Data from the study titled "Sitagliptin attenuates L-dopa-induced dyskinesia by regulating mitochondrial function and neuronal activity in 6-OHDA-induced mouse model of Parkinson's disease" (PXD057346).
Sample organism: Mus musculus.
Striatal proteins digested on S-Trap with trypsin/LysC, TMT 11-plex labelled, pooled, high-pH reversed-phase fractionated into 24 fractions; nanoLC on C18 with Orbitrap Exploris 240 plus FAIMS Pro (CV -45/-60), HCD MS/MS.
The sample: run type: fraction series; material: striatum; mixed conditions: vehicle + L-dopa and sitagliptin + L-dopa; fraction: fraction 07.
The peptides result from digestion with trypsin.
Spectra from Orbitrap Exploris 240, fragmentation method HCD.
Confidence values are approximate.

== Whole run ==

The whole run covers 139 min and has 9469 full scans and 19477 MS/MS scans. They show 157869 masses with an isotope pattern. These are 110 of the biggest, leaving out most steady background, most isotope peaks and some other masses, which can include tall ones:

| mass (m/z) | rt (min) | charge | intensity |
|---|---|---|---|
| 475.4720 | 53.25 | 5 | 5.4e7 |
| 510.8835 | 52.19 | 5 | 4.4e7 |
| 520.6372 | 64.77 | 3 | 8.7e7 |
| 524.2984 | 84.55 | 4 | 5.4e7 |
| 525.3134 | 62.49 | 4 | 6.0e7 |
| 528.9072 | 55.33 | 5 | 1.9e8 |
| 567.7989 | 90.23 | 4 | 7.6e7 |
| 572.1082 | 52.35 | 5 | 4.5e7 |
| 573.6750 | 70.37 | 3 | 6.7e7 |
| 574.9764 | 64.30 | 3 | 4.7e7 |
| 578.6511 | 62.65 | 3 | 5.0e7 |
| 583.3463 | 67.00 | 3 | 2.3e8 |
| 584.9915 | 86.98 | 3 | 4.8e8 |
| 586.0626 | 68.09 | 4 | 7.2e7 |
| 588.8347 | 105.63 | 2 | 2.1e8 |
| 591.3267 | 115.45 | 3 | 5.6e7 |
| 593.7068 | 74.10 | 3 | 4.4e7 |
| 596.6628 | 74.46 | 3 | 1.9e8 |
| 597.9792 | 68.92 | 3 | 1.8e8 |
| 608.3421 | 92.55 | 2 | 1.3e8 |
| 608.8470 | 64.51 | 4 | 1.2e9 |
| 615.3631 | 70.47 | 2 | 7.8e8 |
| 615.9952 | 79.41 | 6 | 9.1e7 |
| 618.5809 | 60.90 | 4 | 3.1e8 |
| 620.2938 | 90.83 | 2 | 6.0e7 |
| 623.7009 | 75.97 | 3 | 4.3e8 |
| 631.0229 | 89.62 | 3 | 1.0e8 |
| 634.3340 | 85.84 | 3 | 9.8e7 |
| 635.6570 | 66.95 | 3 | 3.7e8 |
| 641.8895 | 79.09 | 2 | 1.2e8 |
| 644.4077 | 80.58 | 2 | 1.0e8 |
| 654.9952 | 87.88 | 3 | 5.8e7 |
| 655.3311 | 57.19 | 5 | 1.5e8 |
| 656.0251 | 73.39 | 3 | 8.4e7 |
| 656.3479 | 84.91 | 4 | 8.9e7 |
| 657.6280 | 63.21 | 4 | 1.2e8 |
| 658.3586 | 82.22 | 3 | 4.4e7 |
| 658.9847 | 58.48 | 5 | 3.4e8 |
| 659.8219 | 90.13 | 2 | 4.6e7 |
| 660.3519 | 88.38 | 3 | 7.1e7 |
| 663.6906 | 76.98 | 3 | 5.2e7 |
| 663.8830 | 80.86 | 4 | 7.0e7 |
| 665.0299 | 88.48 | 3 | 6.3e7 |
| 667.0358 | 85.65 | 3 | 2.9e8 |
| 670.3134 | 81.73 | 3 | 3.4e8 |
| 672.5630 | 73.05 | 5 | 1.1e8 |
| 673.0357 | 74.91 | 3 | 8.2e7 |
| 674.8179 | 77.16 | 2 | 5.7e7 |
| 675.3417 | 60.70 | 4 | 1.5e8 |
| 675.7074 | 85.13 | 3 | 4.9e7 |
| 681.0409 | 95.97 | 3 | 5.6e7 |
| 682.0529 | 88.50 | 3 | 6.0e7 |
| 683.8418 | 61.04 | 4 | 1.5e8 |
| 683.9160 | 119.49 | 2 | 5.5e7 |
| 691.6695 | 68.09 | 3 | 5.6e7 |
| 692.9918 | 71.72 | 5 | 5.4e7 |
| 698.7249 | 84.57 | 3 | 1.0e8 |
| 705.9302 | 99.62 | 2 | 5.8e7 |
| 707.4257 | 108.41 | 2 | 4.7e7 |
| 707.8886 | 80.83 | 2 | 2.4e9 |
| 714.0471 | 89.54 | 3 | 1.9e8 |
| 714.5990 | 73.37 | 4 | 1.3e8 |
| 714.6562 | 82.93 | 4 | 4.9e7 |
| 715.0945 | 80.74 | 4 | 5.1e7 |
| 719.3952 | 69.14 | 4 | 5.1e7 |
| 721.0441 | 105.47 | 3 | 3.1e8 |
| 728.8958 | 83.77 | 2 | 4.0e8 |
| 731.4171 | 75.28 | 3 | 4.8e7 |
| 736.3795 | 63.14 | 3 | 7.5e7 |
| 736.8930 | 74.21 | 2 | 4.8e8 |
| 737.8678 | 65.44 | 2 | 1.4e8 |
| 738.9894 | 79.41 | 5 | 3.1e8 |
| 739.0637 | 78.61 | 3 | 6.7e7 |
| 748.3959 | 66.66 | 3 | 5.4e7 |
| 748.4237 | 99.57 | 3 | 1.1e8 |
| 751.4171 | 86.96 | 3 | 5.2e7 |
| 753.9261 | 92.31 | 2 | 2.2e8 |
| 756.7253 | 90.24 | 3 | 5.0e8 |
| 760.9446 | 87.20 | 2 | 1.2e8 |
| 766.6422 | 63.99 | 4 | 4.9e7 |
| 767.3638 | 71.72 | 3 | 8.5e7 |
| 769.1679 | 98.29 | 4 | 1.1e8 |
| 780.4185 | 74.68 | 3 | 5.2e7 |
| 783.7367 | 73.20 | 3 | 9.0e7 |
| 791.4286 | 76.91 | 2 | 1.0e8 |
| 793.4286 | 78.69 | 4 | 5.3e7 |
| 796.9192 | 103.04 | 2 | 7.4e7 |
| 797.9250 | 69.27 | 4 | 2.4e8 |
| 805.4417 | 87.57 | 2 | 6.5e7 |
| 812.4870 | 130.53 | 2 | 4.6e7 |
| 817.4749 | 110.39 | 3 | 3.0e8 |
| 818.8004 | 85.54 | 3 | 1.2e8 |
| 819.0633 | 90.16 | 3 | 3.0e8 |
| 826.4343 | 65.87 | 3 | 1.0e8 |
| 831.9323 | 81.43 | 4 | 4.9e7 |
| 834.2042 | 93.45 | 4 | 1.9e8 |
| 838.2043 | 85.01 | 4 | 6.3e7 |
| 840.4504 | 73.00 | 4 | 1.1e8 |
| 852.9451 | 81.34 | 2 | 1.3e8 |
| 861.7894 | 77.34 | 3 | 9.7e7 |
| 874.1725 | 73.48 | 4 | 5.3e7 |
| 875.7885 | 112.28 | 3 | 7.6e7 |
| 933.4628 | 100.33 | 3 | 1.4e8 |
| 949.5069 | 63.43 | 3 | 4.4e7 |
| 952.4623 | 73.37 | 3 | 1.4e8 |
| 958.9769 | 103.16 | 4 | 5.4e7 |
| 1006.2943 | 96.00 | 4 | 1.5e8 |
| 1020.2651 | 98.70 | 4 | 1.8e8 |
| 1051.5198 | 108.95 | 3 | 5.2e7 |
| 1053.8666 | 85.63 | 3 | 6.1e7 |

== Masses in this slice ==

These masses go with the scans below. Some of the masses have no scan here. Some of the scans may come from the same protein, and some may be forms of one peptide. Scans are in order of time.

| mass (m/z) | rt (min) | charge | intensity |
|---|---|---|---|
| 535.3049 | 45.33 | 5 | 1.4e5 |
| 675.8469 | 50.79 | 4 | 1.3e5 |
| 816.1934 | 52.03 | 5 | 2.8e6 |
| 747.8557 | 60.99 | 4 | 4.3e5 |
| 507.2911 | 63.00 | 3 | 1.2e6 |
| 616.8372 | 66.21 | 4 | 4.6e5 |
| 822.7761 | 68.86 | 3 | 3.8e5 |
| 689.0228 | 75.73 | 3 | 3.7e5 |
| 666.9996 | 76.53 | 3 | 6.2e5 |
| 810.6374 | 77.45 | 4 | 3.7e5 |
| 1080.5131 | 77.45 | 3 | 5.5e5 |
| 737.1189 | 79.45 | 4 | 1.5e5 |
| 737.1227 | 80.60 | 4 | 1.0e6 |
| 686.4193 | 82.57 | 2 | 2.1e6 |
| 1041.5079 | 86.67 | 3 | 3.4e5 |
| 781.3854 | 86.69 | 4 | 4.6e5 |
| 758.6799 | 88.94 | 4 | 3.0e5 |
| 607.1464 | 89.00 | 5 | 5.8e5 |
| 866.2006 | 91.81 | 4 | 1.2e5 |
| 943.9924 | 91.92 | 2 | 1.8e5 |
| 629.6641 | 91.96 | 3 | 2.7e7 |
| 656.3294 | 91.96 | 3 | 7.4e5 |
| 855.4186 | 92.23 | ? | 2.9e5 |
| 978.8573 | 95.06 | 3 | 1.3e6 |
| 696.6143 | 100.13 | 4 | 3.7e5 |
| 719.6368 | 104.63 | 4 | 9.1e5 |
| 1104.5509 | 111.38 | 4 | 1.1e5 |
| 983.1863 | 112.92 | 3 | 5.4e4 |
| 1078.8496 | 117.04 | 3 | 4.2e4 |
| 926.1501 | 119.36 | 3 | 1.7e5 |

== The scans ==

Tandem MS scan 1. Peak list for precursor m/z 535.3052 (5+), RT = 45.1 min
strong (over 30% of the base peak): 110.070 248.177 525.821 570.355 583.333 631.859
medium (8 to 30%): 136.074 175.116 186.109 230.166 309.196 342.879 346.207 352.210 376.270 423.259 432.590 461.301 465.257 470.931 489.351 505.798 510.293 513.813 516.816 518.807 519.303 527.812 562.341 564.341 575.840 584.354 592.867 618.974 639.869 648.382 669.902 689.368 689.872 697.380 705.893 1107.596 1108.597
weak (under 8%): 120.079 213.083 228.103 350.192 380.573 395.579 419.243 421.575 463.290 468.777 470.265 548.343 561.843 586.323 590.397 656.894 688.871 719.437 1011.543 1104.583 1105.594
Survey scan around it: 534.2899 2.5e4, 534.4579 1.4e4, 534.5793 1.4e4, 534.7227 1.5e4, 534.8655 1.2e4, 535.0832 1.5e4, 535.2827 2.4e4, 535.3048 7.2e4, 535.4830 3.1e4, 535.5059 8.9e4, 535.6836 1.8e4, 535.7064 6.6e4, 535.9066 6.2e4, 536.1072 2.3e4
Annotated peaks: {"631.859": "y8^2", "583.333": "y7^2", "525.821": "y6^2", "175.116": "y1", "230.166": "cleaved tag", "705.893": "b10^2", "584.354": "b8^2", "697.380": "b10-NH3^2", "648.382": "b9^2", "527.812": "b7^2", "470.931": "b10^3", "519.303": "b7-NH3^2", "432.590": "b9^3", "136.074": "Y immonium", "461.301": "y5^2", "564.341": "y4", "518.807": "b7-H2O^2", "689.872": "y9^2 iso1", "689.368": "y9^2", "516.816": "y6-H2O^2", "575.840": "b8-NH3^2", "639.869": "b9-NH3^2", "352.210": "b7^3", "419.243": "b5-NH3^2", "421.575": "y8^3", "468.777": "b6-NH3^2", "213.083": "int(DP)"}
Best candidate: (tmt)-SRRPQVTLQDPDEK(tmt)YLLR [firm]
Protein: NADH-cytochrome b5 reductase 1 (Cyb5r1, Q9DB73)

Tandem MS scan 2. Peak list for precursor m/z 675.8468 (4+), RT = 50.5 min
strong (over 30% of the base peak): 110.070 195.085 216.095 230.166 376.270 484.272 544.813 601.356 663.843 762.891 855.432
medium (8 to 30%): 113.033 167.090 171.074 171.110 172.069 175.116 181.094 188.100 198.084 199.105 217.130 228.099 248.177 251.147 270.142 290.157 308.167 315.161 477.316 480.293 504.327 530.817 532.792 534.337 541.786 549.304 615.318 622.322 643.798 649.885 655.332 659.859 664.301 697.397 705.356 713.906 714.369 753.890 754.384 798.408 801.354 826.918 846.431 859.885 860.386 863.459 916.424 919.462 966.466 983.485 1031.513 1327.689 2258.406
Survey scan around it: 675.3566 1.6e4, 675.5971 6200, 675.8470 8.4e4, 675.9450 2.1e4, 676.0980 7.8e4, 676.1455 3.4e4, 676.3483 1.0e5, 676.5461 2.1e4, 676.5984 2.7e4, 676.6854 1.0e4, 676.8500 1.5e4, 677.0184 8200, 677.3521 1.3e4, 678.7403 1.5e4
Annotated peaks: {"663.843": "y9^2", "762.891": "y11^2", "216.095": "b2", "110.070": "H immonium", "230.166": "cleaved tag", "484.272": "y6^2", "376.270": "y1", "195.085": "int(GH)", "855.432": "y14^2", "308.167": "int(LGH)", "171.110": "int(LG)", "534.337": "y3", "167.090": "int(GH-CO)", "615.318": "y8^2", "315.161": "b3", "714.369": "y10^2", "697.397": "y4", "655.332": "y9-NH3^2", "270.142": "int(APT)", "919.462": "y15^2", "1031.513": "b10-NH3", "754.384": "y11-NH3^2", "251.147": "int(HL)", "983.485": "y16^2", "477.316": "y2", "622.322": "b6", "181.094": "int(PT-H2O)", "846.431": "b8-NH3", "199.105": "int(PT)", "188.100": "a2", "863.459": "b8", "541.786": "y7^2", "705.356": "y10-H2O^2", "198.084": "b2-H2O", "798.408": "y12^2", "753.890": "y11-H2O^2", "826.918": "y13^2"}
Best candidate: TNVLGHLQQGGAPTPFDRNYGTK(tmt) [firm]
Protein: ATP-dependent 6-phosphofructokinase, liver type (Pfkl, P12382)

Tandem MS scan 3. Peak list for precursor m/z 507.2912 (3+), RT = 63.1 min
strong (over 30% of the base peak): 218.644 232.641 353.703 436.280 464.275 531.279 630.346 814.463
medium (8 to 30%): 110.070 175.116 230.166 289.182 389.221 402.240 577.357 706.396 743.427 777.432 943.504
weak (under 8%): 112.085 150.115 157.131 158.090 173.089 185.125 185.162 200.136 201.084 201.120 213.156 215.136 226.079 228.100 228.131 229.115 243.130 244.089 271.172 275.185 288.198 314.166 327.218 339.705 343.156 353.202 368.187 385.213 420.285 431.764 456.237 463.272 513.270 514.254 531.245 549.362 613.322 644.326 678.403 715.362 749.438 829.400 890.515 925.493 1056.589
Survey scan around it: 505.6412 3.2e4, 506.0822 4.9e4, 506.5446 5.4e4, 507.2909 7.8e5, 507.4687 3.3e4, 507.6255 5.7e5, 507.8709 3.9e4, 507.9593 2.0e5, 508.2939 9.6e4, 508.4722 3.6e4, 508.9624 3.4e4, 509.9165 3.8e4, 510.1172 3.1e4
Annotated peaks: {"464.275": "b2", "630.346": "y5", "353.703": "b4^2", "436.280": "a2", "814.463": "y7", "531.279": "y4", "232.641": "b2^2", "706.396": "b4", "389.221": "b5^2", "743.427": "y6", "175.116": "y1", "777.432": "b5", "230.166": "cleaved tag", "402.240": "y3", "943.504": "y8", "289.182": "b3^2", "110.070": "H immonium", "577.357": "b3", "314.166": "int(LEA)", "343.156": "int(VEN)", "157.131": "int(AI-CO)", "549.362": "a3", "385.213": "y3-NH3", "243.130": "int(LE)", "200.136": "int(NL-CO)", "271.172": "y2-NH3", "925.493": "y8-H2O", "229.115": "int(VE)", "158.090": "y1-NH3", "678.403": "a4", "244.089": "int(EN)", "288.198": "y2", "1056.589": "y9", "513.270": "y4-H2O", "185.162": "int(IV-CO)", "201.120": "int(VE-CO)", "201.084": "int(EA)", "228.131": "int(NL)", "749.438": "a5", "215.136": "int(LE-CO)", "613.322": "y5-NH3", "514.254": "y4-NH3", "185.125": "int(AI)", "890.515": "b6", "213.156": "int(IV)", "226.079": "int(EN-H2O)", "327.218": "b1", "173.089": "int(EA-CO)", "456.237": "int(IVEN)", "112.085": "R-NH3 immonium"}
Best candidate: (tmt)-PHLEAIVENLR [firm]
Protein: ATP-dependent 6-phosphofructokinase, liver type (Pfkl, P12382)

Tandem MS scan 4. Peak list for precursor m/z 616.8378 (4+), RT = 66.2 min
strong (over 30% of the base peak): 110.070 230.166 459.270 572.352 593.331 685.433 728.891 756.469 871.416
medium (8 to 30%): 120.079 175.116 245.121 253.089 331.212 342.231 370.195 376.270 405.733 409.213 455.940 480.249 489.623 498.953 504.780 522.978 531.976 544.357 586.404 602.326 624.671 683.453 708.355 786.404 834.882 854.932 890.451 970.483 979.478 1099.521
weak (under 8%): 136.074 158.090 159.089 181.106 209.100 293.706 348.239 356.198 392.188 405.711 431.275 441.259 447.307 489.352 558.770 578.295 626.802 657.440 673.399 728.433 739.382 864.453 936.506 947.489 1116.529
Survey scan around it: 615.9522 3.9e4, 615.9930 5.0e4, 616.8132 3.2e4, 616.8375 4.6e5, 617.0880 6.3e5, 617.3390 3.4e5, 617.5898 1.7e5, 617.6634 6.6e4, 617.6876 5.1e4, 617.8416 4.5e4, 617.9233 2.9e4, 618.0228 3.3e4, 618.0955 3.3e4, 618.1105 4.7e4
Annotated peaks: {"572.352": "b3", "110.070": "H immonium", "459.270": "b2", "593.331": "y5", "685.433": "b4", "756.469": "b5", "230.166": "cleaved tag", "728.891": "y10^2", "871.416": "y7", "708.355": "y6", "786.404": "y11^2", "480.249": "y4", "544.357": "a3", "498.953": "b9^3", "175.116": "y1", "854.932": "y12^2", "890.451": "y13^2", "120.079": "F immonium", "624.671": "b12^3", "970.483": "y8", "455.940": "b8^3", "504.780": "b7^2", "409.213": "y3", "602.326": "int(DK(tmt)E)", "331.212": "b1", "253.089": "int(HD)", "1099.521": "y9", "245.121": "y2-NH3", "531.976": "b10^3", "136.074": "Y immonium", "392.188": "y3-NH3", "657.440": "a4", "739.382": "int(HDK(tmt)E)", "209.100": "int(AH)", "158.090": "y1-NH3", "181.106": "int(AH-CO)", "431.275": "a2", "441.259": "b2-H2O", "936.506": "b12^2"}
Best candidate: (tmt)-TQLIAHDK(tmt)EVYDIAFSR [firm]
Protein: DDB1- and CUL4-associated factor 7 (Dcaf7, P61963)

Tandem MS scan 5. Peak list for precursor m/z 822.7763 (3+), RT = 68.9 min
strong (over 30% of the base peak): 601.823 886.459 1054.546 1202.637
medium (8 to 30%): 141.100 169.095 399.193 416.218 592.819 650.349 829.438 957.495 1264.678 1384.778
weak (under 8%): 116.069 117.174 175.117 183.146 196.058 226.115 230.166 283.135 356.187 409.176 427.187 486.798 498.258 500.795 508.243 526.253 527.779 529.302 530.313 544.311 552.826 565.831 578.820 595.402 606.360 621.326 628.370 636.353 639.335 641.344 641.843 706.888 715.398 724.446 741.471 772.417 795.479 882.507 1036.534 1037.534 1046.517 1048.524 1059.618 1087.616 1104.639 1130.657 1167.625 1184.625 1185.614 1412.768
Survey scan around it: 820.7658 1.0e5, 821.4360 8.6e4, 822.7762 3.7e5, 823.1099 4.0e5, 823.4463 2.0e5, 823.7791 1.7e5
Annotated peaks: {"601.823": "b9^2", "1054.546": "y12", "1202.637": "b9", "886.459": "y10", "957.495": "y11", "650.349": "b10^2", "416.218": "y4", "1384.778": "a11", "399.193": "y4-NH3", "141.100": "int(PA-CO)", "1264.678": "y14", "592.819": "b9-H2O^2", "829.438": "y9", "169.095": "int(PA)", "529.302": "y5", "1185.614": "b9-NH3", "230.166": "cleaved tag", "1412.768": "b11", "175.117": "y1", "772.417": "y8", "527.779": "y12^2", "628.370": "y6", "706.888": "b11^2", "1037.534": "y12-H2O iso1", "715.398": "y7", "795.479": "b5-NH3", "1036.534": "y12-H2O", "1167.625": "y13", "724.446": "b4-NH3", "741.471": "b4", "226.115": "int(PAG)", "544.311": "b8^2", "1087.616": "b8", "427.187": "int(PAGGGS)", "500.795": "b7^2", "641.843": "b10-H2O^2 iso1", "1184.625": "b9-H2O", "1059.618": "a8", "882.507": "b6-NH3", "641.344": "b10-H2O^2", "283.135": "int(PAGG)", "595.402": "b3-NH3"}
Best candidate: (tmt)-LRLEASTSDPLPAGGGSVLPGSR [firm]
Protein: PH and SEC7 domain-containing protein 1 (Psd, Q5DTT2)

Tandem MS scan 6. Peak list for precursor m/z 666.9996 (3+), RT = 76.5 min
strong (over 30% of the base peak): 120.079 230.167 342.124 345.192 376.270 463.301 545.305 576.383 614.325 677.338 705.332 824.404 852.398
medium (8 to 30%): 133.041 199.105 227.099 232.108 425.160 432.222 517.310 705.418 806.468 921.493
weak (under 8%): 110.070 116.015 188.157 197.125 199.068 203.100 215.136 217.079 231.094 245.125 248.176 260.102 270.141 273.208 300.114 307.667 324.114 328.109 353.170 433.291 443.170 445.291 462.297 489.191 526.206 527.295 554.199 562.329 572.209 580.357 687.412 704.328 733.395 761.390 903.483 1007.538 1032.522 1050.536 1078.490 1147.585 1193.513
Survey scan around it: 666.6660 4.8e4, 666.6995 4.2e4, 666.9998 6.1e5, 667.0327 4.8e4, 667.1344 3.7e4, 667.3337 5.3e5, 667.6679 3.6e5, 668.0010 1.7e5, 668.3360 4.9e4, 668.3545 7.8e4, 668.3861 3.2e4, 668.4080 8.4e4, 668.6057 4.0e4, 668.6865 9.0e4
Annotated peaks: {"463.301": "y2", "705.332": "b4", "120.079": "F immonium", "852.398": "b5", "576.383": "y3", "824.404": "a5", "376.270": "y1", "345.192": "b1", "230.167": "cleaved tag", "545.305": "b3", "342.124": "int(PED)", "677.338": "a4", "227.099": "int(PE)", "705.418": "y4", "133.041": "C(cam) immonium", "432.222": "b2", "806.468": "y5", "921.493": "y6", "199.105": "int(PE-CO)", "517.310": "a3", "1193.513": "b8", "1147.585": "y8", "687.412": "y4-H2O", "443.170": "int(PEDT)", "1078.490": "b7", "1032.522": "y7-H2O", "903.483": "y6-H2O", "1050.536": "y7", "572.209": "int(PEDTE)", "199.068": "int(DT-H2O)", "489.191": "int(FPED)", "217.079": "int(DT)", "231.094": "int(TE)", "203.100": "int(TE-CO)", "245.125": "int(FP)", "324.114": "int(PED-H2O)", "445.291": "y2-H2O", "527.295": "b3-H2O"}
Best candidate: (tmt)-N(deam)SLC(cam)FPEDTEISK(tmt) [firm]
Protein: Rho-associated protein kinase 2 (Rock2, P70336)

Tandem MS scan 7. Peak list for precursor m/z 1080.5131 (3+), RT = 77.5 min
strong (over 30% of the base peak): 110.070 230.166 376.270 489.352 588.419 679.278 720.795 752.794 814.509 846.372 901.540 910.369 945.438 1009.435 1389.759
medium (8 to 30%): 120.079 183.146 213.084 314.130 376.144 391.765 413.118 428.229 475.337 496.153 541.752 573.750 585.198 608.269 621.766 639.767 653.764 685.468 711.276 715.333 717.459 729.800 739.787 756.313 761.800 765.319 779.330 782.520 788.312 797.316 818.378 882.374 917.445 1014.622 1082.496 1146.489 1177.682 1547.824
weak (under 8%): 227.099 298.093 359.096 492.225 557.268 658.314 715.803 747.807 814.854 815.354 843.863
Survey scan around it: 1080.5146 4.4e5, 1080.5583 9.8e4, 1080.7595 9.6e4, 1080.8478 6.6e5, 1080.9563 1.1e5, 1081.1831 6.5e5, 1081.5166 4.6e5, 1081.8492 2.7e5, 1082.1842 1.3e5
Annotated peaks: {"814.509": "y5", "110.070": "H immonium", "901.540": "y6", "945.438": "b7-CH4SO", "1009.435": "b7", "376.270": "y1", "846.372": "b6-CH4SO", "910.369": "b6", "489.352": "y2", "588.419": "y3", "752.794": "b11-H2O^2", "230.166": "cleaved tag", "1389.759": "y10", "711.276": "b10^2", "761.800": "b11^2", "213.084": "int(PD)", "788.312": "b12-H2O^2", "573.750": "b8^2", "376.144": "int(PDY)", "1082.496": "b8-CH4SO", "1014.622": "y7", "715.333": "b5-CH4SO", "797.316": "b12^2", "1177.682": "y8", "779.330": "b5", "1547.824": "y12", "413.118": "int(HC(cam)D)", "653.764": "b9^2", "428.229": "b2-CH4SO", "717.459": "y4", "882.374": "a6", "314.130": "int(TPD)", "1146.489": "b8", "227.099": "int(PE)", "492.225": "b2", "557.268": "b3-CH4SO", "658.314": "b4-CH4SO", "298.093": "int(HC(cam))"}
Best candidate: (tmt)-M(ox)DETGMVHC(cam)DTAVGTPDYISPEVLK(tmt) [firm]
Protein: Rho-associated protein kinase 2 (Rock2, P70336)

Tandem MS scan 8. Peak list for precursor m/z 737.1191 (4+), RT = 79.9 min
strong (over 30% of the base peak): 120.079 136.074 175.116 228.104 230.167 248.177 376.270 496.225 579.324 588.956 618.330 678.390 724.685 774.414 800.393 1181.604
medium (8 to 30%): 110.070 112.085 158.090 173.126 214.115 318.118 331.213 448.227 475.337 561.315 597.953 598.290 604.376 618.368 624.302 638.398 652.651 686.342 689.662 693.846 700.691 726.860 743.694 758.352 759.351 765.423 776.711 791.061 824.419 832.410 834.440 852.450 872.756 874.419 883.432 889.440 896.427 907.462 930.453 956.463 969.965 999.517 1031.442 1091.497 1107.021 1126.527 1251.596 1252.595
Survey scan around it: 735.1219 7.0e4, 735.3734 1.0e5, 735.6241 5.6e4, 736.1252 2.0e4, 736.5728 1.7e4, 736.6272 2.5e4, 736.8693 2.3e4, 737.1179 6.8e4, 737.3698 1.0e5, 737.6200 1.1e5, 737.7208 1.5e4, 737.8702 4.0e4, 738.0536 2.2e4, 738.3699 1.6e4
Annotated peaks: {"588.956": "y15^3", "774.414": "y7", "230.167": "cleaved tag", "175.116": "y1", "120.079": "F immonium", "1181.604": "b9", "579.324": "b3", "800.393": "b20^3", "618.330": "y5", "678.390": "b4", "724.685": "b17^3", "889.440": "y8", "686.342": "b16^3", "765.423": "b5", "331.213": "b1", "624.302": "y11^2", "874.419": "y15-NH3^2", "852.450": "b6", "112.085": "R-NH3 immonium", "318.118": "y2-NH3", "834.440": "b6-H2O", "561.315": "b3-H2O", "776.711": "b19^3", "1091.497": "y10", "448.227": "y3", "158.090": "y1-NH3", "743.694": "b18^3"}
Best candidate: (tmt)-TFTVSSTLDFRVDRSDDGVAVIC(cam)R [firm]
Protein: Cell adhesion molecule 2 (Cadm2, Q8BLQ9)

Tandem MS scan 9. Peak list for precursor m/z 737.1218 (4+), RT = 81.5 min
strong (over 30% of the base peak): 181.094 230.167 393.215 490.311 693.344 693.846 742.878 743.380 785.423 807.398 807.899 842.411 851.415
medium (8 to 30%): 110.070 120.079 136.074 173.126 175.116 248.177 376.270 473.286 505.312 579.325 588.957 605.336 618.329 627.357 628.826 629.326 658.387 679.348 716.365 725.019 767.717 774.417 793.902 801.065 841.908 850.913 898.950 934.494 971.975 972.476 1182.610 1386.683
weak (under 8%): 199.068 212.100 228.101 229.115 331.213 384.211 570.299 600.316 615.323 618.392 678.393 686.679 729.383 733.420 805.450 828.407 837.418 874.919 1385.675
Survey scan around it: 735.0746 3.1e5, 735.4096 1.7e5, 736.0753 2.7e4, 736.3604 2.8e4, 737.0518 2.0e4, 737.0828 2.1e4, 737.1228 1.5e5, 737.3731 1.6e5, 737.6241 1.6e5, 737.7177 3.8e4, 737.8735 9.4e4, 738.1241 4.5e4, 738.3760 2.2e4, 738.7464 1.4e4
The same precursor as scan 8, but 2 min later. The peaks in common include that scan's b1, b3, b4, y1, y5, y7 and y15^3.
Annotated peaks: {"230.167": "cleaved tag", "120.079": "F immonium", "774.417": "y7", "588.957": "y15^3", "175.116": "y1", "618.329": "y5", "579.325": "b3", "331.213": "b1", "678.393": "b4"}
Best candidate: (tmt)-TFTVSSTLDFRVDRSDDGVAVIC(cam)R [good]
Protein: Cell adhesion molecule 2 (Cadm2, Q8BLQ9)

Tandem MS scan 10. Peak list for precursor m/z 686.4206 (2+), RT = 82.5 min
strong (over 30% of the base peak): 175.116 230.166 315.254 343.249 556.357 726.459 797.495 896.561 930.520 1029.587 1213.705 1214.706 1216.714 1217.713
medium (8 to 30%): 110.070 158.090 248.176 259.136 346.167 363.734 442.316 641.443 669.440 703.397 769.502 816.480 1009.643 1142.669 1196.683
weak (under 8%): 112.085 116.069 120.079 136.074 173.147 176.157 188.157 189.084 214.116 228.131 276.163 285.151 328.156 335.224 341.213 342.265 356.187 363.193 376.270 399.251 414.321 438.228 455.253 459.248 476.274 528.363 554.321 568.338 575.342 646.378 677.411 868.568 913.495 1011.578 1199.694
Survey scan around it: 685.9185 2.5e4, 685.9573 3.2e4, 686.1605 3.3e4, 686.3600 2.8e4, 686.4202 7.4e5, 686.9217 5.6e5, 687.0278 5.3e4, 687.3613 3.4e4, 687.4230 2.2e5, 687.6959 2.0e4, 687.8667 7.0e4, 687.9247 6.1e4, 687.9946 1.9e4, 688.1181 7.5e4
Annotated peaks: {"230.166": "cleaved tag", "1029.587": "y10", "797.495": "b6", "343.249": "b1", "175.116": "y1", "556.357": "b3", "315.254": "a1", "896.561": "b7", "930.520": "y9", "726.459": "b5", "703.397": "y7", "442.316": "b2", "669.440": "b4", "816.480": "y8", "259.136": "y2-NH3", "346.167": "y3-NH3", "1009.643": "b8", "769.502": "a6", "158.090": "y1-NH3", "641.443": "a4", "459.248": "y4-NH3", "677.411": "prec-H2O^2", "913.495": "y9-NH3", "228.131": "int(NI)", "356.187": "int(NIGA)", "276.163": "y2", "476.274": "y4", "363.193": "y3", "214.116": "int(VN)", "528.363": "a3", "414.321": "a2", "868.568": "a7", "646.378": "y6", "285.151": "int(NIG)", "341.213": "int(IGAV)", "1011.578": "y10-H2O", "112.085": "R-NH3 immonium", "575.342": "y5", "189.084": "int(ST)"}
Best candidate: (tmt)-IVNIGAVLSTR [firm]
Protein: Glutamate receptor ionotropic, NMDA 1 (Grin1, P35438)

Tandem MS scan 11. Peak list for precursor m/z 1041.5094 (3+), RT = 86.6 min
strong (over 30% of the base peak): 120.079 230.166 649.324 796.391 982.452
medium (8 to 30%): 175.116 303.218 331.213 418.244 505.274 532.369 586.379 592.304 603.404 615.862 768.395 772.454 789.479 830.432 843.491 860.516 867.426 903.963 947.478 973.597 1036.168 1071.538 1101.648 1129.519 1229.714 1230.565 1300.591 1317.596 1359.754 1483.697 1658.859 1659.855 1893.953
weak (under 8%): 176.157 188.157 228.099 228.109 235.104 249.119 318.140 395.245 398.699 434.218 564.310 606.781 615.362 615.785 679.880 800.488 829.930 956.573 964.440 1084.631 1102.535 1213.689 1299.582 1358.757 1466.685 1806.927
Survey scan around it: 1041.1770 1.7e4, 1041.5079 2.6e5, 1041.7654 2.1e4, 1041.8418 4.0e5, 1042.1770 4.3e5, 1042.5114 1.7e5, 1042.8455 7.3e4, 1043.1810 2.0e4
Annotated peaks: {"982.452": "b8", "120.079": "F immonium", "649.324": "b5", "230.166": "cleaved tag", "796.391": "b6", "867.426": "b7", "175.116": "y1", "860.516": "y5", "768.395": "a6", "1129.519": "b9", "1659.855": "y12 iso1", "505.274": "b3", "789.479": "y4", "1101.648": "y7", "592.304": "b4", "1230.565": "b10", "973.597": "y6", "586.379": "y3-NH3", "1229.714": "y8", "331.213": "b1", "418.244": "b2", "772.454": "y4-NH3", "1658.859": "y12", "843.491": "y5-NH3", "603.404": "y3", "830.432": "y12^2 iso1", "303.218": "a1", "1317.596": "b11", "532.369": "y2", "1300.591": "b11-H2O iso1", "829.930": "y12^2", "679.880": "y9^2", "1299.582": "b11-H2O", "1084.631": "y7-NH3", "615.362": "y8^2", "964.440": "b8-H2O", "956.573": "y6-NH3", "235.104": "int(SF)", "249.119": "int(FT)", "395.245": "y4^2", "1358.757": "y9", "564.310": "a4"}
Best candidate: (tmt)-TSSSGFADFTSFGNEEQQLAWAK(tmt)R [firm]
Protein: Epidermal growth factor receptor substrate 15-like 1 (Eps15l1, Q60902)

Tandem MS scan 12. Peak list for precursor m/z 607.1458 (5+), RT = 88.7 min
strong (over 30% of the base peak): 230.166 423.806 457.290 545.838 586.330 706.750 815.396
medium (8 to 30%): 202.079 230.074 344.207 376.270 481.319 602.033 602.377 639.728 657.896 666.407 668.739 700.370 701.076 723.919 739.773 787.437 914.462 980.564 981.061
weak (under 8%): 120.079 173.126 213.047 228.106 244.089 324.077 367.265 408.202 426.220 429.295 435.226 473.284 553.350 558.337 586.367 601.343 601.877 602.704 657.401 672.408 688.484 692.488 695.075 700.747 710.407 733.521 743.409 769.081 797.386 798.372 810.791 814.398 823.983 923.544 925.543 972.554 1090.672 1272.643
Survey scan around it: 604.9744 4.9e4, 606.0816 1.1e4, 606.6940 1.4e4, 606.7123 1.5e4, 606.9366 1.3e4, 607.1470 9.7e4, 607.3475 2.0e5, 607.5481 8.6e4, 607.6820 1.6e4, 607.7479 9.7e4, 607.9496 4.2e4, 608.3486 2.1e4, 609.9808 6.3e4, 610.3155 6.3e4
Annotated peaks: {"815.396": "b5", "706.750": "y12^3", "586.330": "b3", "457.290": "b2", "545.838": "y5^2", "230.166": "cleaved tag", "423.806": "y3^2", "602.377": "y6^2", "668.739": "y11^3", "344.207": "b1", "602.033": "y9^3", "376.270": "y1", "481.319": "y4^2", "700.370": "b4", "657.896": "y7-NH3^2", "666.407": "y7^2", "639.728": "y10^3", "230.074": "int(ND)", "723.919": "y8^2", "202.079": "int(NS)", "914.462": "b6", "739.773": "y13^3", "429.295": "a2", "672.408": "int(NSLK(tmt))", "798.372": "b5-NH3", "473.284": "int(K(tmt)D)", "586.367": "int(LK(tmt)D)", "733.521": "y2", "558.337": "a3", "1090.672": "y5", "244.089": "int(EN)", "797.386": "b5-H2O", "601.343": "int(K(tmt)DQ)", "657.401": "y7-H2O^2", "367.265": "y2^2"}
Best candidate: (tmt)-NLENDVNSLK(tmt)DQLEDLK(tmt)K(tmt) [firm]
Protein: Rho-associated protein kinase 2 (Rock2, P70336)

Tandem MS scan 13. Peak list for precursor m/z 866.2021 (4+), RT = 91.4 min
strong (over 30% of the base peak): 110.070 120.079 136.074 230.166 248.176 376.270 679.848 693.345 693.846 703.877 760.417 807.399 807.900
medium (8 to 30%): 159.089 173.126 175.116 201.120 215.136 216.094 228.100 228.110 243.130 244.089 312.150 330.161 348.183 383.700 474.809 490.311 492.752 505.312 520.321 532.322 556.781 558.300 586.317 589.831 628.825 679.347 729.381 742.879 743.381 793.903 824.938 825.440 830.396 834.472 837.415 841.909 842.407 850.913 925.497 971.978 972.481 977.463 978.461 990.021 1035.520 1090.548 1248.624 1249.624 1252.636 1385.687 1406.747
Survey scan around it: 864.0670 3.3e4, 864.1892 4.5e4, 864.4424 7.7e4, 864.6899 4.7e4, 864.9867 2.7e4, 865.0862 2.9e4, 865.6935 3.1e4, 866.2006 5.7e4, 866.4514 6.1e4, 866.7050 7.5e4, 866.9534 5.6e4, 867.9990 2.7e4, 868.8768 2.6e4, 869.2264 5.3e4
Annotated peaks: {"230.166": "cleaved tag", "693.846": "b10^2 iso1", "120.079": "F immonium", "703.877": "y8^2", "693.345": "b10^2", "376.270": "y1", "807.900": "b12^2 iso1", "807.399": "b12^2", "760.417": "y9^2", "136.074": "Y immonium", "842.407": "b13-NH3^2", "1406.747": "y8", "628.825": "b9^2", "850.913": "b13^2", "1385.687": "b10", "532.322": "y5^2", "972.481": "b15^2 iso1", "841.909": "b13-H2O^2", "743.381": "b11^2 iso1", "474.809": "y4^2", "742.879": "b11^2", "330.161": "int(ESI)", "312.150": "int(ESI-H2O)", "971.978": "b15^2", "1035.520": "b7-NH3", "589.831": "y6^2", "824.938": "y10^2", "490.311": "y2"}
Best candidate: (tmt)-IREYFGGFGEVESIELPMDN(deam)K(tmt)TNK(tmt) [good]
Protein: Heterogeneous nuclear ribonucleoprotein D0 (Hnrnpd, Q60668)

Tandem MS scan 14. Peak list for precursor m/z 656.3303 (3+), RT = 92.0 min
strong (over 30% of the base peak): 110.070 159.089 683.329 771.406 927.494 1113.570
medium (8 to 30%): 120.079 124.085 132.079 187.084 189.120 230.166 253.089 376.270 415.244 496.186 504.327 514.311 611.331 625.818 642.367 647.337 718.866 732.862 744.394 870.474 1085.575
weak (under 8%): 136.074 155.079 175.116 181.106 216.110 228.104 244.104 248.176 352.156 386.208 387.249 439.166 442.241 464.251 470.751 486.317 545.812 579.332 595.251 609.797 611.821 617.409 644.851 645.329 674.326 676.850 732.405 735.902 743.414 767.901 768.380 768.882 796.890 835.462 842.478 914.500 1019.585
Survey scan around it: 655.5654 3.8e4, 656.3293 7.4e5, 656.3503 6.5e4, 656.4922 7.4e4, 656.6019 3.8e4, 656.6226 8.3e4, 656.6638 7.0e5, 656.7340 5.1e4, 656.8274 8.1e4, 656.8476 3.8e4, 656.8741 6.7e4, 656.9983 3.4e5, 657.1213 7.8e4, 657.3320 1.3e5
Annotated peaks: {"683.329": "b10^2", "159.089": "W immonium", "110.070": "H immonium", "927.494": "b7", "771.406": "b5", "1113.570": "b8", "870.474": "b6", "253.089": "int(HD)", "514.311": "b3", "642.367": "b4", "189.120": "y2", "1085.575": "a8", "732.862": "b11^2", "415.244": "b2", "230.166": "cleaved tag", "625.818": "b9^2", "496.186": "int(GWHD)", "768.882": "b12^2 iso1", "743.414": "a5", "768.380": "b12^2", "439.166": "int(WHD)", "796.890": "b13^2", "216.110": "int(GW-CO)", "674.326": "b10-H2O^2", "486.317": "a3", "842.478": "a6", "352.156": "int(HDV)", "244.104": "int(GW)", "387.249": "a2"}
Best candidate: (tmt)-GQVQEVGWHDVAGWLG [firm]
Protein: ATP-dependent 6-phosphofructokinase, liver type (Pfkl, P12382)

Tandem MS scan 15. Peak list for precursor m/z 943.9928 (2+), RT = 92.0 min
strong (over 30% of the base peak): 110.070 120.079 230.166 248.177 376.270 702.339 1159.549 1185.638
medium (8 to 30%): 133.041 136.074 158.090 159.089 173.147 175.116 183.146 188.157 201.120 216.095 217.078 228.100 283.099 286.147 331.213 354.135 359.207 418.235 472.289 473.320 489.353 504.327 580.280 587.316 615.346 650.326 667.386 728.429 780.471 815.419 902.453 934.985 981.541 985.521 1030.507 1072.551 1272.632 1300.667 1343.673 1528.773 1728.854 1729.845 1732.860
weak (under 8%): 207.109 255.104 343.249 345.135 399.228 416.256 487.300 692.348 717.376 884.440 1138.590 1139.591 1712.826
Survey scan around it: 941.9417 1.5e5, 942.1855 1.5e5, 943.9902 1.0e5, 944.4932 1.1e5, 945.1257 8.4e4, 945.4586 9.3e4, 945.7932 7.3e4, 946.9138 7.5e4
Annotated peaks: {"230.166": "cleaved tag", "702.339": "b4", "1185.638": "y10", "1159.549": "b8", "175.116": "y1", "359.207": "b1", "815.419": "b5", "1072.551": "y9", "1300.667": "y11", "587.316": "b3", "331.213": "a1", "1528.773": "y13", "902.453": "b6", "728.429": "y6", "1030.507": "b7", "158.090": "y1-NH3", "615.346": "y5", "286.147": "y2-NH3", "472.289": "b2", "1343.673": "b10", "934.985": "prec-H2O^2", "985.521": "y8", "1272.632": "b9", "345.135": "int(SQE)", "416.256": "y3", "884.440": "b6-H2O", "399.228": "y3-NH3"}
Best candidate: (tmt)-ELDDISQEIAQLQR [firm]
Protein: Epidermal growth factor receptor substrate 15-like 1 (Eps15l1, Q60902)

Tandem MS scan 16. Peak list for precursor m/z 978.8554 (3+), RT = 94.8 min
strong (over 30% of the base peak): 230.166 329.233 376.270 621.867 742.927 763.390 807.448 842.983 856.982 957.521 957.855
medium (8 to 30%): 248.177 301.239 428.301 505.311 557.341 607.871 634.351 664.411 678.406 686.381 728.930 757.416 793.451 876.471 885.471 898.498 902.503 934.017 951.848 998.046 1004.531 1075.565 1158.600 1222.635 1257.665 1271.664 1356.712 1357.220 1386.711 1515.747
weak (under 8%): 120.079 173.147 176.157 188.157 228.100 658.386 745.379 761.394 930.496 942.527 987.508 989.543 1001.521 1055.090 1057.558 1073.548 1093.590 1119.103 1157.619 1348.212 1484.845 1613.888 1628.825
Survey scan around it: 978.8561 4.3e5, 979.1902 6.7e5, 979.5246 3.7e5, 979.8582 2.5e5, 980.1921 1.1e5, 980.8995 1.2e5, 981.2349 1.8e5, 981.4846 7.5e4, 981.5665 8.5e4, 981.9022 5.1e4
Annotated peaks: {"230.166": "cleaved tag", "957.855": "prec-CH4SO^3 iso1", "807.448": "b10^2", "957.521": "prec-CH4SO^3", "742.927": "b9^2", "376.270": "y1", "329.233": "b1", "856.982": "b11^2", "763.390": "y4", "621.867": "b7^2", "301.239": "a1", "1158.600": "y8-CH4SO", "876.471": "y5", "634.351": "y3", "686.381": "b4", "505.311": "y2", "1075.565": "y7", "428.301": "b2", "557.341": "b3", "678.406": "b8^2", "757.416": "b5", "1004.531": "y6", "885.471": "b6", "1257.665": "y9-CH4SO", "1386.711": "y10-CH4SO", "1515.747": "y11-CH4SO", "1057.558": "y7-H2O", "1613.888": "b10", "987.508": "y6-NH3", "658.386": "a4", "1628.825": "y12-CH4SO", "930.496": "b12^2", "1484.845": "b9", "745.379": "y4-H2O"}
Best candidate: (tmt)-VVEEAQK(tmt)LEEVM(ox)AQLEEEK(tmt) [firm]
Protein: Cortactin-binding protein 2 (Cttnbp2, B9EJA2)

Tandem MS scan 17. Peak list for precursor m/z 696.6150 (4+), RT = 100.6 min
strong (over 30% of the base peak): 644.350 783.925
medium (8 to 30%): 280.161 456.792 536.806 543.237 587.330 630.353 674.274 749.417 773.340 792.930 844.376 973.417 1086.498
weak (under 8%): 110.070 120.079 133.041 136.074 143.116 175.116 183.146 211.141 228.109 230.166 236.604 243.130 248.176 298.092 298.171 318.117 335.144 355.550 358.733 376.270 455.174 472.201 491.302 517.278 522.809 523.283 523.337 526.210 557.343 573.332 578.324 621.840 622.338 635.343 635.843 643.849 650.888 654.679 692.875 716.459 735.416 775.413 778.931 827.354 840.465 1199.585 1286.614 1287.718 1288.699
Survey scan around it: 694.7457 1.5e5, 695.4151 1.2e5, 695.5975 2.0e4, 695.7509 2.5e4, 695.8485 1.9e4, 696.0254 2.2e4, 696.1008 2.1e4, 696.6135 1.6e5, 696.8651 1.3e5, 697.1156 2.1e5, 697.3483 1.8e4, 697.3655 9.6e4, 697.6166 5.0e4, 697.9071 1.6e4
Annotated peaks: {"644.350": "b7^2", "783.925": "b10-H2O^2", "973.417": "y8", "674.274": "y5", "456.792": "b4^2", "844.376": "y7", "587.330": "b6^2", "536.806": "b5^2", "543.237": "y4", "749.417": "b9^2", "792.930": "b10^2", "773.340": "y6", "1086.498": "y9", "280.161": "int(PLS-H2O)", "1286.614": "y11", "110.070": "H immonium", "840.465": "b11-H2O^2", "472.201": "y3", "455.174": "y3-NH3", "298.171": "int(PLS)", "358.733": "b2^2", "578.324": "b6-H2O^2", "635.843": "b7-H2O^2 iso1", "175.116": "y1", "692.875": "b8^2", "635.343": "b7-H2O^2", "230.166": "cleaved tag", "183.146": "int(PL-CO)", "243.130": "int(LE)", "335.144": "y2", "298.092": "int(HC(cam))", "1199.585": "y10", "716.459": "b2", "211.141": "int(PL)", "318.117": "y2-NH3", "827.354": "y7-NH3", "133.041": "C(cam) immonium", "526.210": "y4-NH3", "236.604": "y3^2"}
Best candidate: (tmt)-EK(tmt)PVC(cam)TNPLSILEAVMAHC(cam)R [firm]
Protein: Cortactin-binding protein 2 (Cttnbp2, B9EJA2)

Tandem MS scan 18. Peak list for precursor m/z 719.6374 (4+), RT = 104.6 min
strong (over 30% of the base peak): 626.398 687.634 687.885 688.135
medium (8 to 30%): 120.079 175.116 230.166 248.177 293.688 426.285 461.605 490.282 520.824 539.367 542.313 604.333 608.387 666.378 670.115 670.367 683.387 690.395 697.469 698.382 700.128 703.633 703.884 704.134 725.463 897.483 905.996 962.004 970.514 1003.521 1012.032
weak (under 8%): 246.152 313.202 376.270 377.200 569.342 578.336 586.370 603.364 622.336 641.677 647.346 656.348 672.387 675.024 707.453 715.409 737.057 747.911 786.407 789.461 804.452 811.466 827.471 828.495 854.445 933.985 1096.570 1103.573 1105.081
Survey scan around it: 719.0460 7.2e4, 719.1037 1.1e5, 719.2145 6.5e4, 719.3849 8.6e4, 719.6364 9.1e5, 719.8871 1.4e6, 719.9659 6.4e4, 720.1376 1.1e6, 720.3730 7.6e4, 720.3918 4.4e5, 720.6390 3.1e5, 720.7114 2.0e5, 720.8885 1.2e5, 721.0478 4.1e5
Annotated peaks: {"626.398": "b4-CH4SO", "703.884": "prec-CH4SO^4 iso1", "293.688": "y5^2", "230.166": "cleaved tag", "539.367": "b3-CH4SO", "690.395": "b4", "725.463": "b5-CH4SO", "897.483": "y16-NH3^2", "683.387": "y12-NH3^2", "461.605": "y12^3", "704.134": "prec-CH4SO^4 iso2", "703.633": "prec-CH4SO^4", "604.333": "y16^3", "905.996": "y16^2", "520.824": "y9^2", "426.285": "b2-CH4SO", "175.116": "y1", "962.004": "y17-NH3^2", "698.382": "y6-NH3", "490.282": "b2", "542.313": "y14^3", "970.514": "y17^2", "672.387": "b4-H2O", "603.364": "b3", "789.461": "b5", "804.452": "y14-NH3^2", "747.911": "y13-NH3^2", "246.152": "y2", "586.370": "y5", "715.409": "y6", "569.342": "y5-NH3", "647.346": "y17^3", "377.200": "b1", "811.466": "y7-NH3", "828.495": "y7", "578.336": "y10^2"}
Best candidate: (tmt)-M(ox)LLSVM(ox)EGELEARDLVIEALRAR [firm]
Protein: Cortactin-binding protein 2 (Cttnbp2, B9EJA2)

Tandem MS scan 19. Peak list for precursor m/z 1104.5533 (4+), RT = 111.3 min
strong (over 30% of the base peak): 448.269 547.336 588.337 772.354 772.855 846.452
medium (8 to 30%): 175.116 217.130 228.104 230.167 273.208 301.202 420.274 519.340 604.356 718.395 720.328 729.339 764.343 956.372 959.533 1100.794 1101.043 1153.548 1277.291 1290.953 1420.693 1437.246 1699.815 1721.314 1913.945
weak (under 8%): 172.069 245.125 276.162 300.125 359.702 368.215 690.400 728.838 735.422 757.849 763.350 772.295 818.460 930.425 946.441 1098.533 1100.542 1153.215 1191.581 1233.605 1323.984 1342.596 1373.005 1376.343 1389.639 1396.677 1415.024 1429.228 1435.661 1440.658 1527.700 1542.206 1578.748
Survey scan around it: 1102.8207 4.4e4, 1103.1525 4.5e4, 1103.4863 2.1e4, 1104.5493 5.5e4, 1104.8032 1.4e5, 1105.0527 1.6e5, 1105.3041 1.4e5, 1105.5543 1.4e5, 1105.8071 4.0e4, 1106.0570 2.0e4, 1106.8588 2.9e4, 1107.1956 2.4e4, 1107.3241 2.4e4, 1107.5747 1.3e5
Annotated peaks: {"772.855": "y13^2 iso1", "772.354": "y13^2", "588.337": "y5", "846.452": "b6", "547.336": "b3", "448.269": "b2", "959.533": "b7", "301.202": "b1", "230.167": "cleaved tag", "718.395": "b5", "175.116": "y1", "604.356": "b4", "420.274": "a2", "273.208": "a1", "217.130": "int(PF-CO)", "720.328": "y12-NH3^2", "519.340": "a3", "729.339": "y12^2 iso1", "728.838": "y12^2", "300.125": "int(GNQ)", "772.295": "int(PC(cam)REND)", "818.460": "a6", "172.069": "int(GN)", "763.350": "y13-H2O^2", "946.441": "y8", "690.400": "a5", "1342.596": "y11-NH3", "245.125": "int(PF)", "276.162": "y2"}
Best candidate: (tmt)-AFVGNQLPFIGFTYFRENLLLSDSPPC(cam)RENDAIQTR [good]
Protein: Rho-associated protein kinase 2 (Rock2, P70336)

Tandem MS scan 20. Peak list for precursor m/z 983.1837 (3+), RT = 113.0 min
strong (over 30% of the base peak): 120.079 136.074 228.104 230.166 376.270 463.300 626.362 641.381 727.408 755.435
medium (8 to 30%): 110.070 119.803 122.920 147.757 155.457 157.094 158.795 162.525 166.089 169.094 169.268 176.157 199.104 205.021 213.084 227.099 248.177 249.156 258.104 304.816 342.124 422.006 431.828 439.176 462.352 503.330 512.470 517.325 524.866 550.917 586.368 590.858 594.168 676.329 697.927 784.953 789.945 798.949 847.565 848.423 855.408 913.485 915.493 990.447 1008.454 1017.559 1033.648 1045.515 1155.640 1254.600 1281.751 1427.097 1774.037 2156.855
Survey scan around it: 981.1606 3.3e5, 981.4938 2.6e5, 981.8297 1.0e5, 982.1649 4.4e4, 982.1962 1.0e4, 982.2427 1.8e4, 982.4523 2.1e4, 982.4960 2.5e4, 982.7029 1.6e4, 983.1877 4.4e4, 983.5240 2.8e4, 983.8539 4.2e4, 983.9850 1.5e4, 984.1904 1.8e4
Annotated peaks: {"230.166": "cleaved tag", "755.435": "b8^2", "120.079": "F immonium", "376.270": "y1", "136.074": "Y immonium", "463.300": "y2", "626.362": "y3", "641.381": "b6^2", "727.408": "y4", "1254.600": "y8", "590.858": "b5^2", "676.329": "y9^2", "913.485": "y5", "789.945": "b9-H2O^2", "227.099": "int(PE)", "517.325": "b4^2", "798.949": "b9^2", "697.927": "b7^2", "847.565": "b3", "199.104": "int(PE-CO)", "1281.751": "b6", "342.124": "int(PED)", "1033.648": "b4", "439.176": "int(PPED)"}
Best candidate: (tmt)-FK(tmt)LWFTLDSPPEDWTYSK(tmt) [firm]
Protein: NADH-cytochrome b5 reductase 1 (Cyb5r1, Q9DB73)

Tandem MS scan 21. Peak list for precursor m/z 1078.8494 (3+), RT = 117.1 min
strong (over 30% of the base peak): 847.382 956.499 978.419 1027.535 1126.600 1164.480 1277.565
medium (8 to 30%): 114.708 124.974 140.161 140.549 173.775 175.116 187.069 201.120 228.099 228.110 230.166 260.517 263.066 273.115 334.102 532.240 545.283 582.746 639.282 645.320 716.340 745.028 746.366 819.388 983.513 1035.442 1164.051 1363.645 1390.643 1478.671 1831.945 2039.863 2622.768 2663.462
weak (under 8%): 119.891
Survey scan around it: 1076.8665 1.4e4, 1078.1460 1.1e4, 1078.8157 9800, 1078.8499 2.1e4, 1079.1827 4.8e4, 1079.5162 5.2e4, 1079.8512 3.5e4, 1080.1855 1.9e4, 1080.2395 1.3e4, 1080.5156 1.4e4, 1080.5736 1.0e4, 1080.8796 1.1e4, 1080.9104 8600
Annotated peaks: {"956.499": "y8", "1164.480": "b8", "847.382": "b5", "1027.535": "y9", "1126.600": "y10", "978.419": "b6", "1277.565": "b9", "746.366": "y6", "175.116": "y1", "819.388": "a5", "1035.442": "b7", "1390.643": "b10", "230.166": "cleaved tag", "532.240": "y4", "716.340": "b4", "187.069": "int(GE)", "201.120": "int(LS)", "645.320": "y5", "334.102": "int(ADM(ox))", "273.115": "int(SGQ)", "545.283": "b2", "263.066": "int(DM(ox))"}
Best candidate: (tmt)-EWNGMMGELLSGQADM(ox)IVAPLTINNER [firm]
Protein: Glutamate receptor ionotropic, NMDA 1 (Grin1, P35438)

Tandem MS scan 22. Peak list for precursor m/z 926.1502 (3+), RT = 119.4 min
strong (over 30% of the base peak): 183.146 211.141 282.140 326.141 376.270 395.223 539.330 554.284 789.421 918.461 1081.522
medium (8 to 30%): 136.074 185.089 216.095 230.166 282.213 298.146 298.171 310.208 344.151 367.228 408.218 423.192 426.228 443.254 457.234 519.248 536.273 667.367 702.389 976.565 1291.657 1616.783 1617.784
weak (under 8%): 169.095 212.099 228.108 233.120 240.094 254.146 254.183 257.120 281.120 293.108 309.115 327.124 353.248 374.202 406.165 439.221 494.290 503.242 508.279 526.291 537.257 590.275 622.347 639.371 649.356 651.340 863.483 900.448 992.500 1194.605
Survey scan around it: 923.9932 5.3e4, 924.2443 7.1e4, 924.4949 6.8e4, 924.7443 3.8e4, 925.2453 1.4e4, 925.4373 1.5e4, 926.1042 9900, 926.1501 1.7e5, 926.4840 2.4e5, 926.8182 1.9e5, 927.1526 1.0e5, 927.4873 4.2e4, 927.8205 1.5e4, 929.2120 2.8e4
Annotated peaks: {"282.140": "b3", "211.141": "int(PL)", "183.146": "int(PL-CO)", "539.330": "y2", "789.421": "y4", "554.284": "int(PLSQQ)", "395.223": "b4", "326.141": "int(PGGN)", "376.270": "y1", "1081.522": "y6", "918.461": "y5", "1291.657": "y8", "667.367": "int(PLSQQI)", "702.389": "y3", "310.208": "int(PLV)", "230.166": "cleaved tag", "1617.784": "y12 iso1", "367.228": "a4", "536.273": "int(PGGNPL)", "1616.783": "y12", "344.151": "int(SQQ)", "216.095": "int(SQ)", "426.228": "int(PLSQ)", "136.074": "Y immonium", "298.171": "int(PLS)", "185.089": "b2", "423.192": "int(PGGNP)", "457.234": "int(LSQQ)", "212.099": "int(NP)", "254.146": "a3", "169.095": "int(AP)", "900.448": "y5-H2O", "257.120": "int(QQ)", "494.290": "b5", "503.242": "int(PLYE)", "1194.605": "y7", "374.202": "int(PLY)", "293.108": "int(YE)", "590.275": "int(PLYES)"}
Best candidate: (ac)-AAPLVPLSQQIPGGNPLYESYYK(tmt) [firm]
Protein: Epidermal growth factor receptor substrate 15-like 1 (Eps15l1, Q60902)

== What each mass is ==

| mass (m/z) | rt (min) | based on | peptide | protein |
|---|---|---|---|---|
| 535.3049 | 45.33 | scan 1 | (tmt)-SRRPQVTLQDPDEK(tmt)YLLR | Cyb5r1 |
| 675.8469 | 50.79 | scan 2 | TNVLGHLQQGGAPTPFDRNYGTK(tmt) | Pfkl |
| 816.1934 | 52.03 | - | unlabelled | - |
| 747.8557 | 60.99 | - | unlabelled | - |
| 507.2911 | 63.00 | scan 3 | (tmt)-PHLEAIVENLR | Pfkl |
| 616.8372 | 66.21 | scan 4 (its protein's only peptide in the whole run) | (tmt)-TQLIAHDK(tmt)EVYDIAFSR | Dcaf7 (rests on one peptide) |
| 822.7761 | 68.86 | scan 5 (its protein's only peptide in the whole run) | (tmt)-LRLEASTSDPLPAGGGSVLPGSR | Psd (rests on one peptide) |
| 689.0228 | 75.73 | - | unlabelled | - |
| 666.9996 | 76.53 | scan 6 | (tmt)-N(deam)SLC(cam)FPEDTEISK(tmt) | Rock2 |
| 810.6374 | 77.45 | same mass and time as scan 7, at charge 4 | (tmt)-M(ox)DETGMVHC(cam)DTAVGTPDYISPEVLK(tmt) | Rock2 |
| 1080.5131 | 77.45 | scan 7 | (tmt)-M(ox)DETGMVHC(cam)DTAVGTPDYISPEVLK(tmt) | Rock2 |
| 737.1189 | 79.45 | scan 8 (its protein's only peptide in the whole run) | (tmt)-TFTVSSTLDFRVDRSDDGVAVIC(cam)R | Cadm2 (rests on one peptide) |
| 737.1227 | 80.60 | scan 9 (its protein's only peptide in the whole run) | (tmt)-TFTVSSTLDFRVDRSDDGVAVIC(cam)R | Cadm2 (rests on one peptide) |
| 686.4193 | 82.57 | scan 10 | (tmt)-IVNIGAVLSTR | Grin1 |
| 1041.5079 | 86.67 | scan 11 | (tmt)-TSSSGFADFTSFGNEEQQLAWAK(tmt)R | Eps15l1 |
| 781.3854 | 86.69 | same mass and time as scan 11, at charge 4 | (tmt)-TSSSGFADFTSFGNEEQQLAWAK(tmt)R | Eps15l1 |
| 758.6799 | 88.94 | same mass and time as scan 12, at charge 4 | (tmt)-NLENDVNSLK(tmt)DQLEDLK(tmt)K(tmt) | Rock2 |
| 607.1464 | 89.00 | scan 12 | (tmt)-NLENDVNSLK(tmt)DQLEDLK(tmt)K(tmt) | Rock2 |
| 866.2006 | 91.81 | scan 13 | (tmt)-IREYFGGFGEVESIELPMDN(deam)K(tmt)TNK(tmt) | Hnrnpd |
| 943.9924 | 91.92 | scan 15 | (tmt)-ELDDISQEIAQLQR | Eps15l1 |
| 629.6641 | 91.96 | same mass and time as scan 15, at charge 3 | (tmt)-ELDDISQEIAQLQR | Eps15l1 |
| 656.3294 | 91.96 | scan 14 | (tmt)-GQVQEVGWHDVAGWLG | Pfkl |
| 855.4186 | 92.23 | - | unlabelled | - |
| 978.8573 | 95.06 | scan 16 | (tmt)-VVEEAQK(tmt)LEEVM(ox)AQLEEEK(tmt) | Cttnbp2 |
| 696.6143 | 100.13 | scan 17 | (tmt)-EK(tmt)PVC(cam)TNPLSILEAVMAHC(cam)R | Cttnbp2 |
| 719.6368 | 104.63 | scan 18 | (tmt)-M(ox)LLSVM(ox)EGELEARDLVIEALRAR | Cttnbp2 |
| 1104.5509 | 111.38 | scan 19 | (tmt)-AFVGNQLPFIGFTYFRENLLLSDSPPC(cam)RENDAIQTR | Rock2 |
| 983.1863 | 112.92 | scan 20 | (tmt)-FK(tmt)LWFTLDSPPEDWTYSK(tmt) | Cyb5r1 |
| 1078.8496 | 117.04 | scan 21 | (tmt)-EWNGMMGELLSGQADM(ox)IVAPLTINNER | Grin1 |
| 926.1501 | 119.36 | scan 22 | (ac)-AAPLVPLSQQIPGGNPLYESYYK(tmt) | Eps15l1 |

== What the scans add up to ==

- Scans 1 and 20: 2 peptides of NADH-cytochrome b5 reductase 1 (Cyb5r1, Q9DB73). These scans cover residues 33-50 and 237-254 of its 305 residues.
- Scans 2, 3 and 14: 3 peptides of ATP-dependent 6-phosphofructokinase, liver type (Pfkl, P12382). These scans cover residues 445-460, 475-485 and 655-677 of its 780 residues.
- Scans 6, 7, 12 and 19: 4 peptides of Rho-associated protein kinase 2 (Rock2, P70336). These scans cover residues 239-263, 311-323, 402-437 and 528-545 of its 1388 residues.
- Scans 10 and 21: 2 peptides of Glutamate receptor ionotropic, NMDA 1 (Grin1, P35438). These scans cover residues 26-36 and 497-523 of its 938 residues.
- Scans 11, 15 and 22: 3 peptides of Epidermal growth factor receptor substrate 15-like 1 (Eps15l1, Q60902). These scans cover residues 2-24, 383-396 and 850-873 of its 907 residues.
- Scans 16, 17 and 18: 3 peptides of Cortactin-binding protein 2 (Cttnbp2, B9EJA2). These scans cover residues 43-65, 99-118 and 184-202 of its 1648 residues.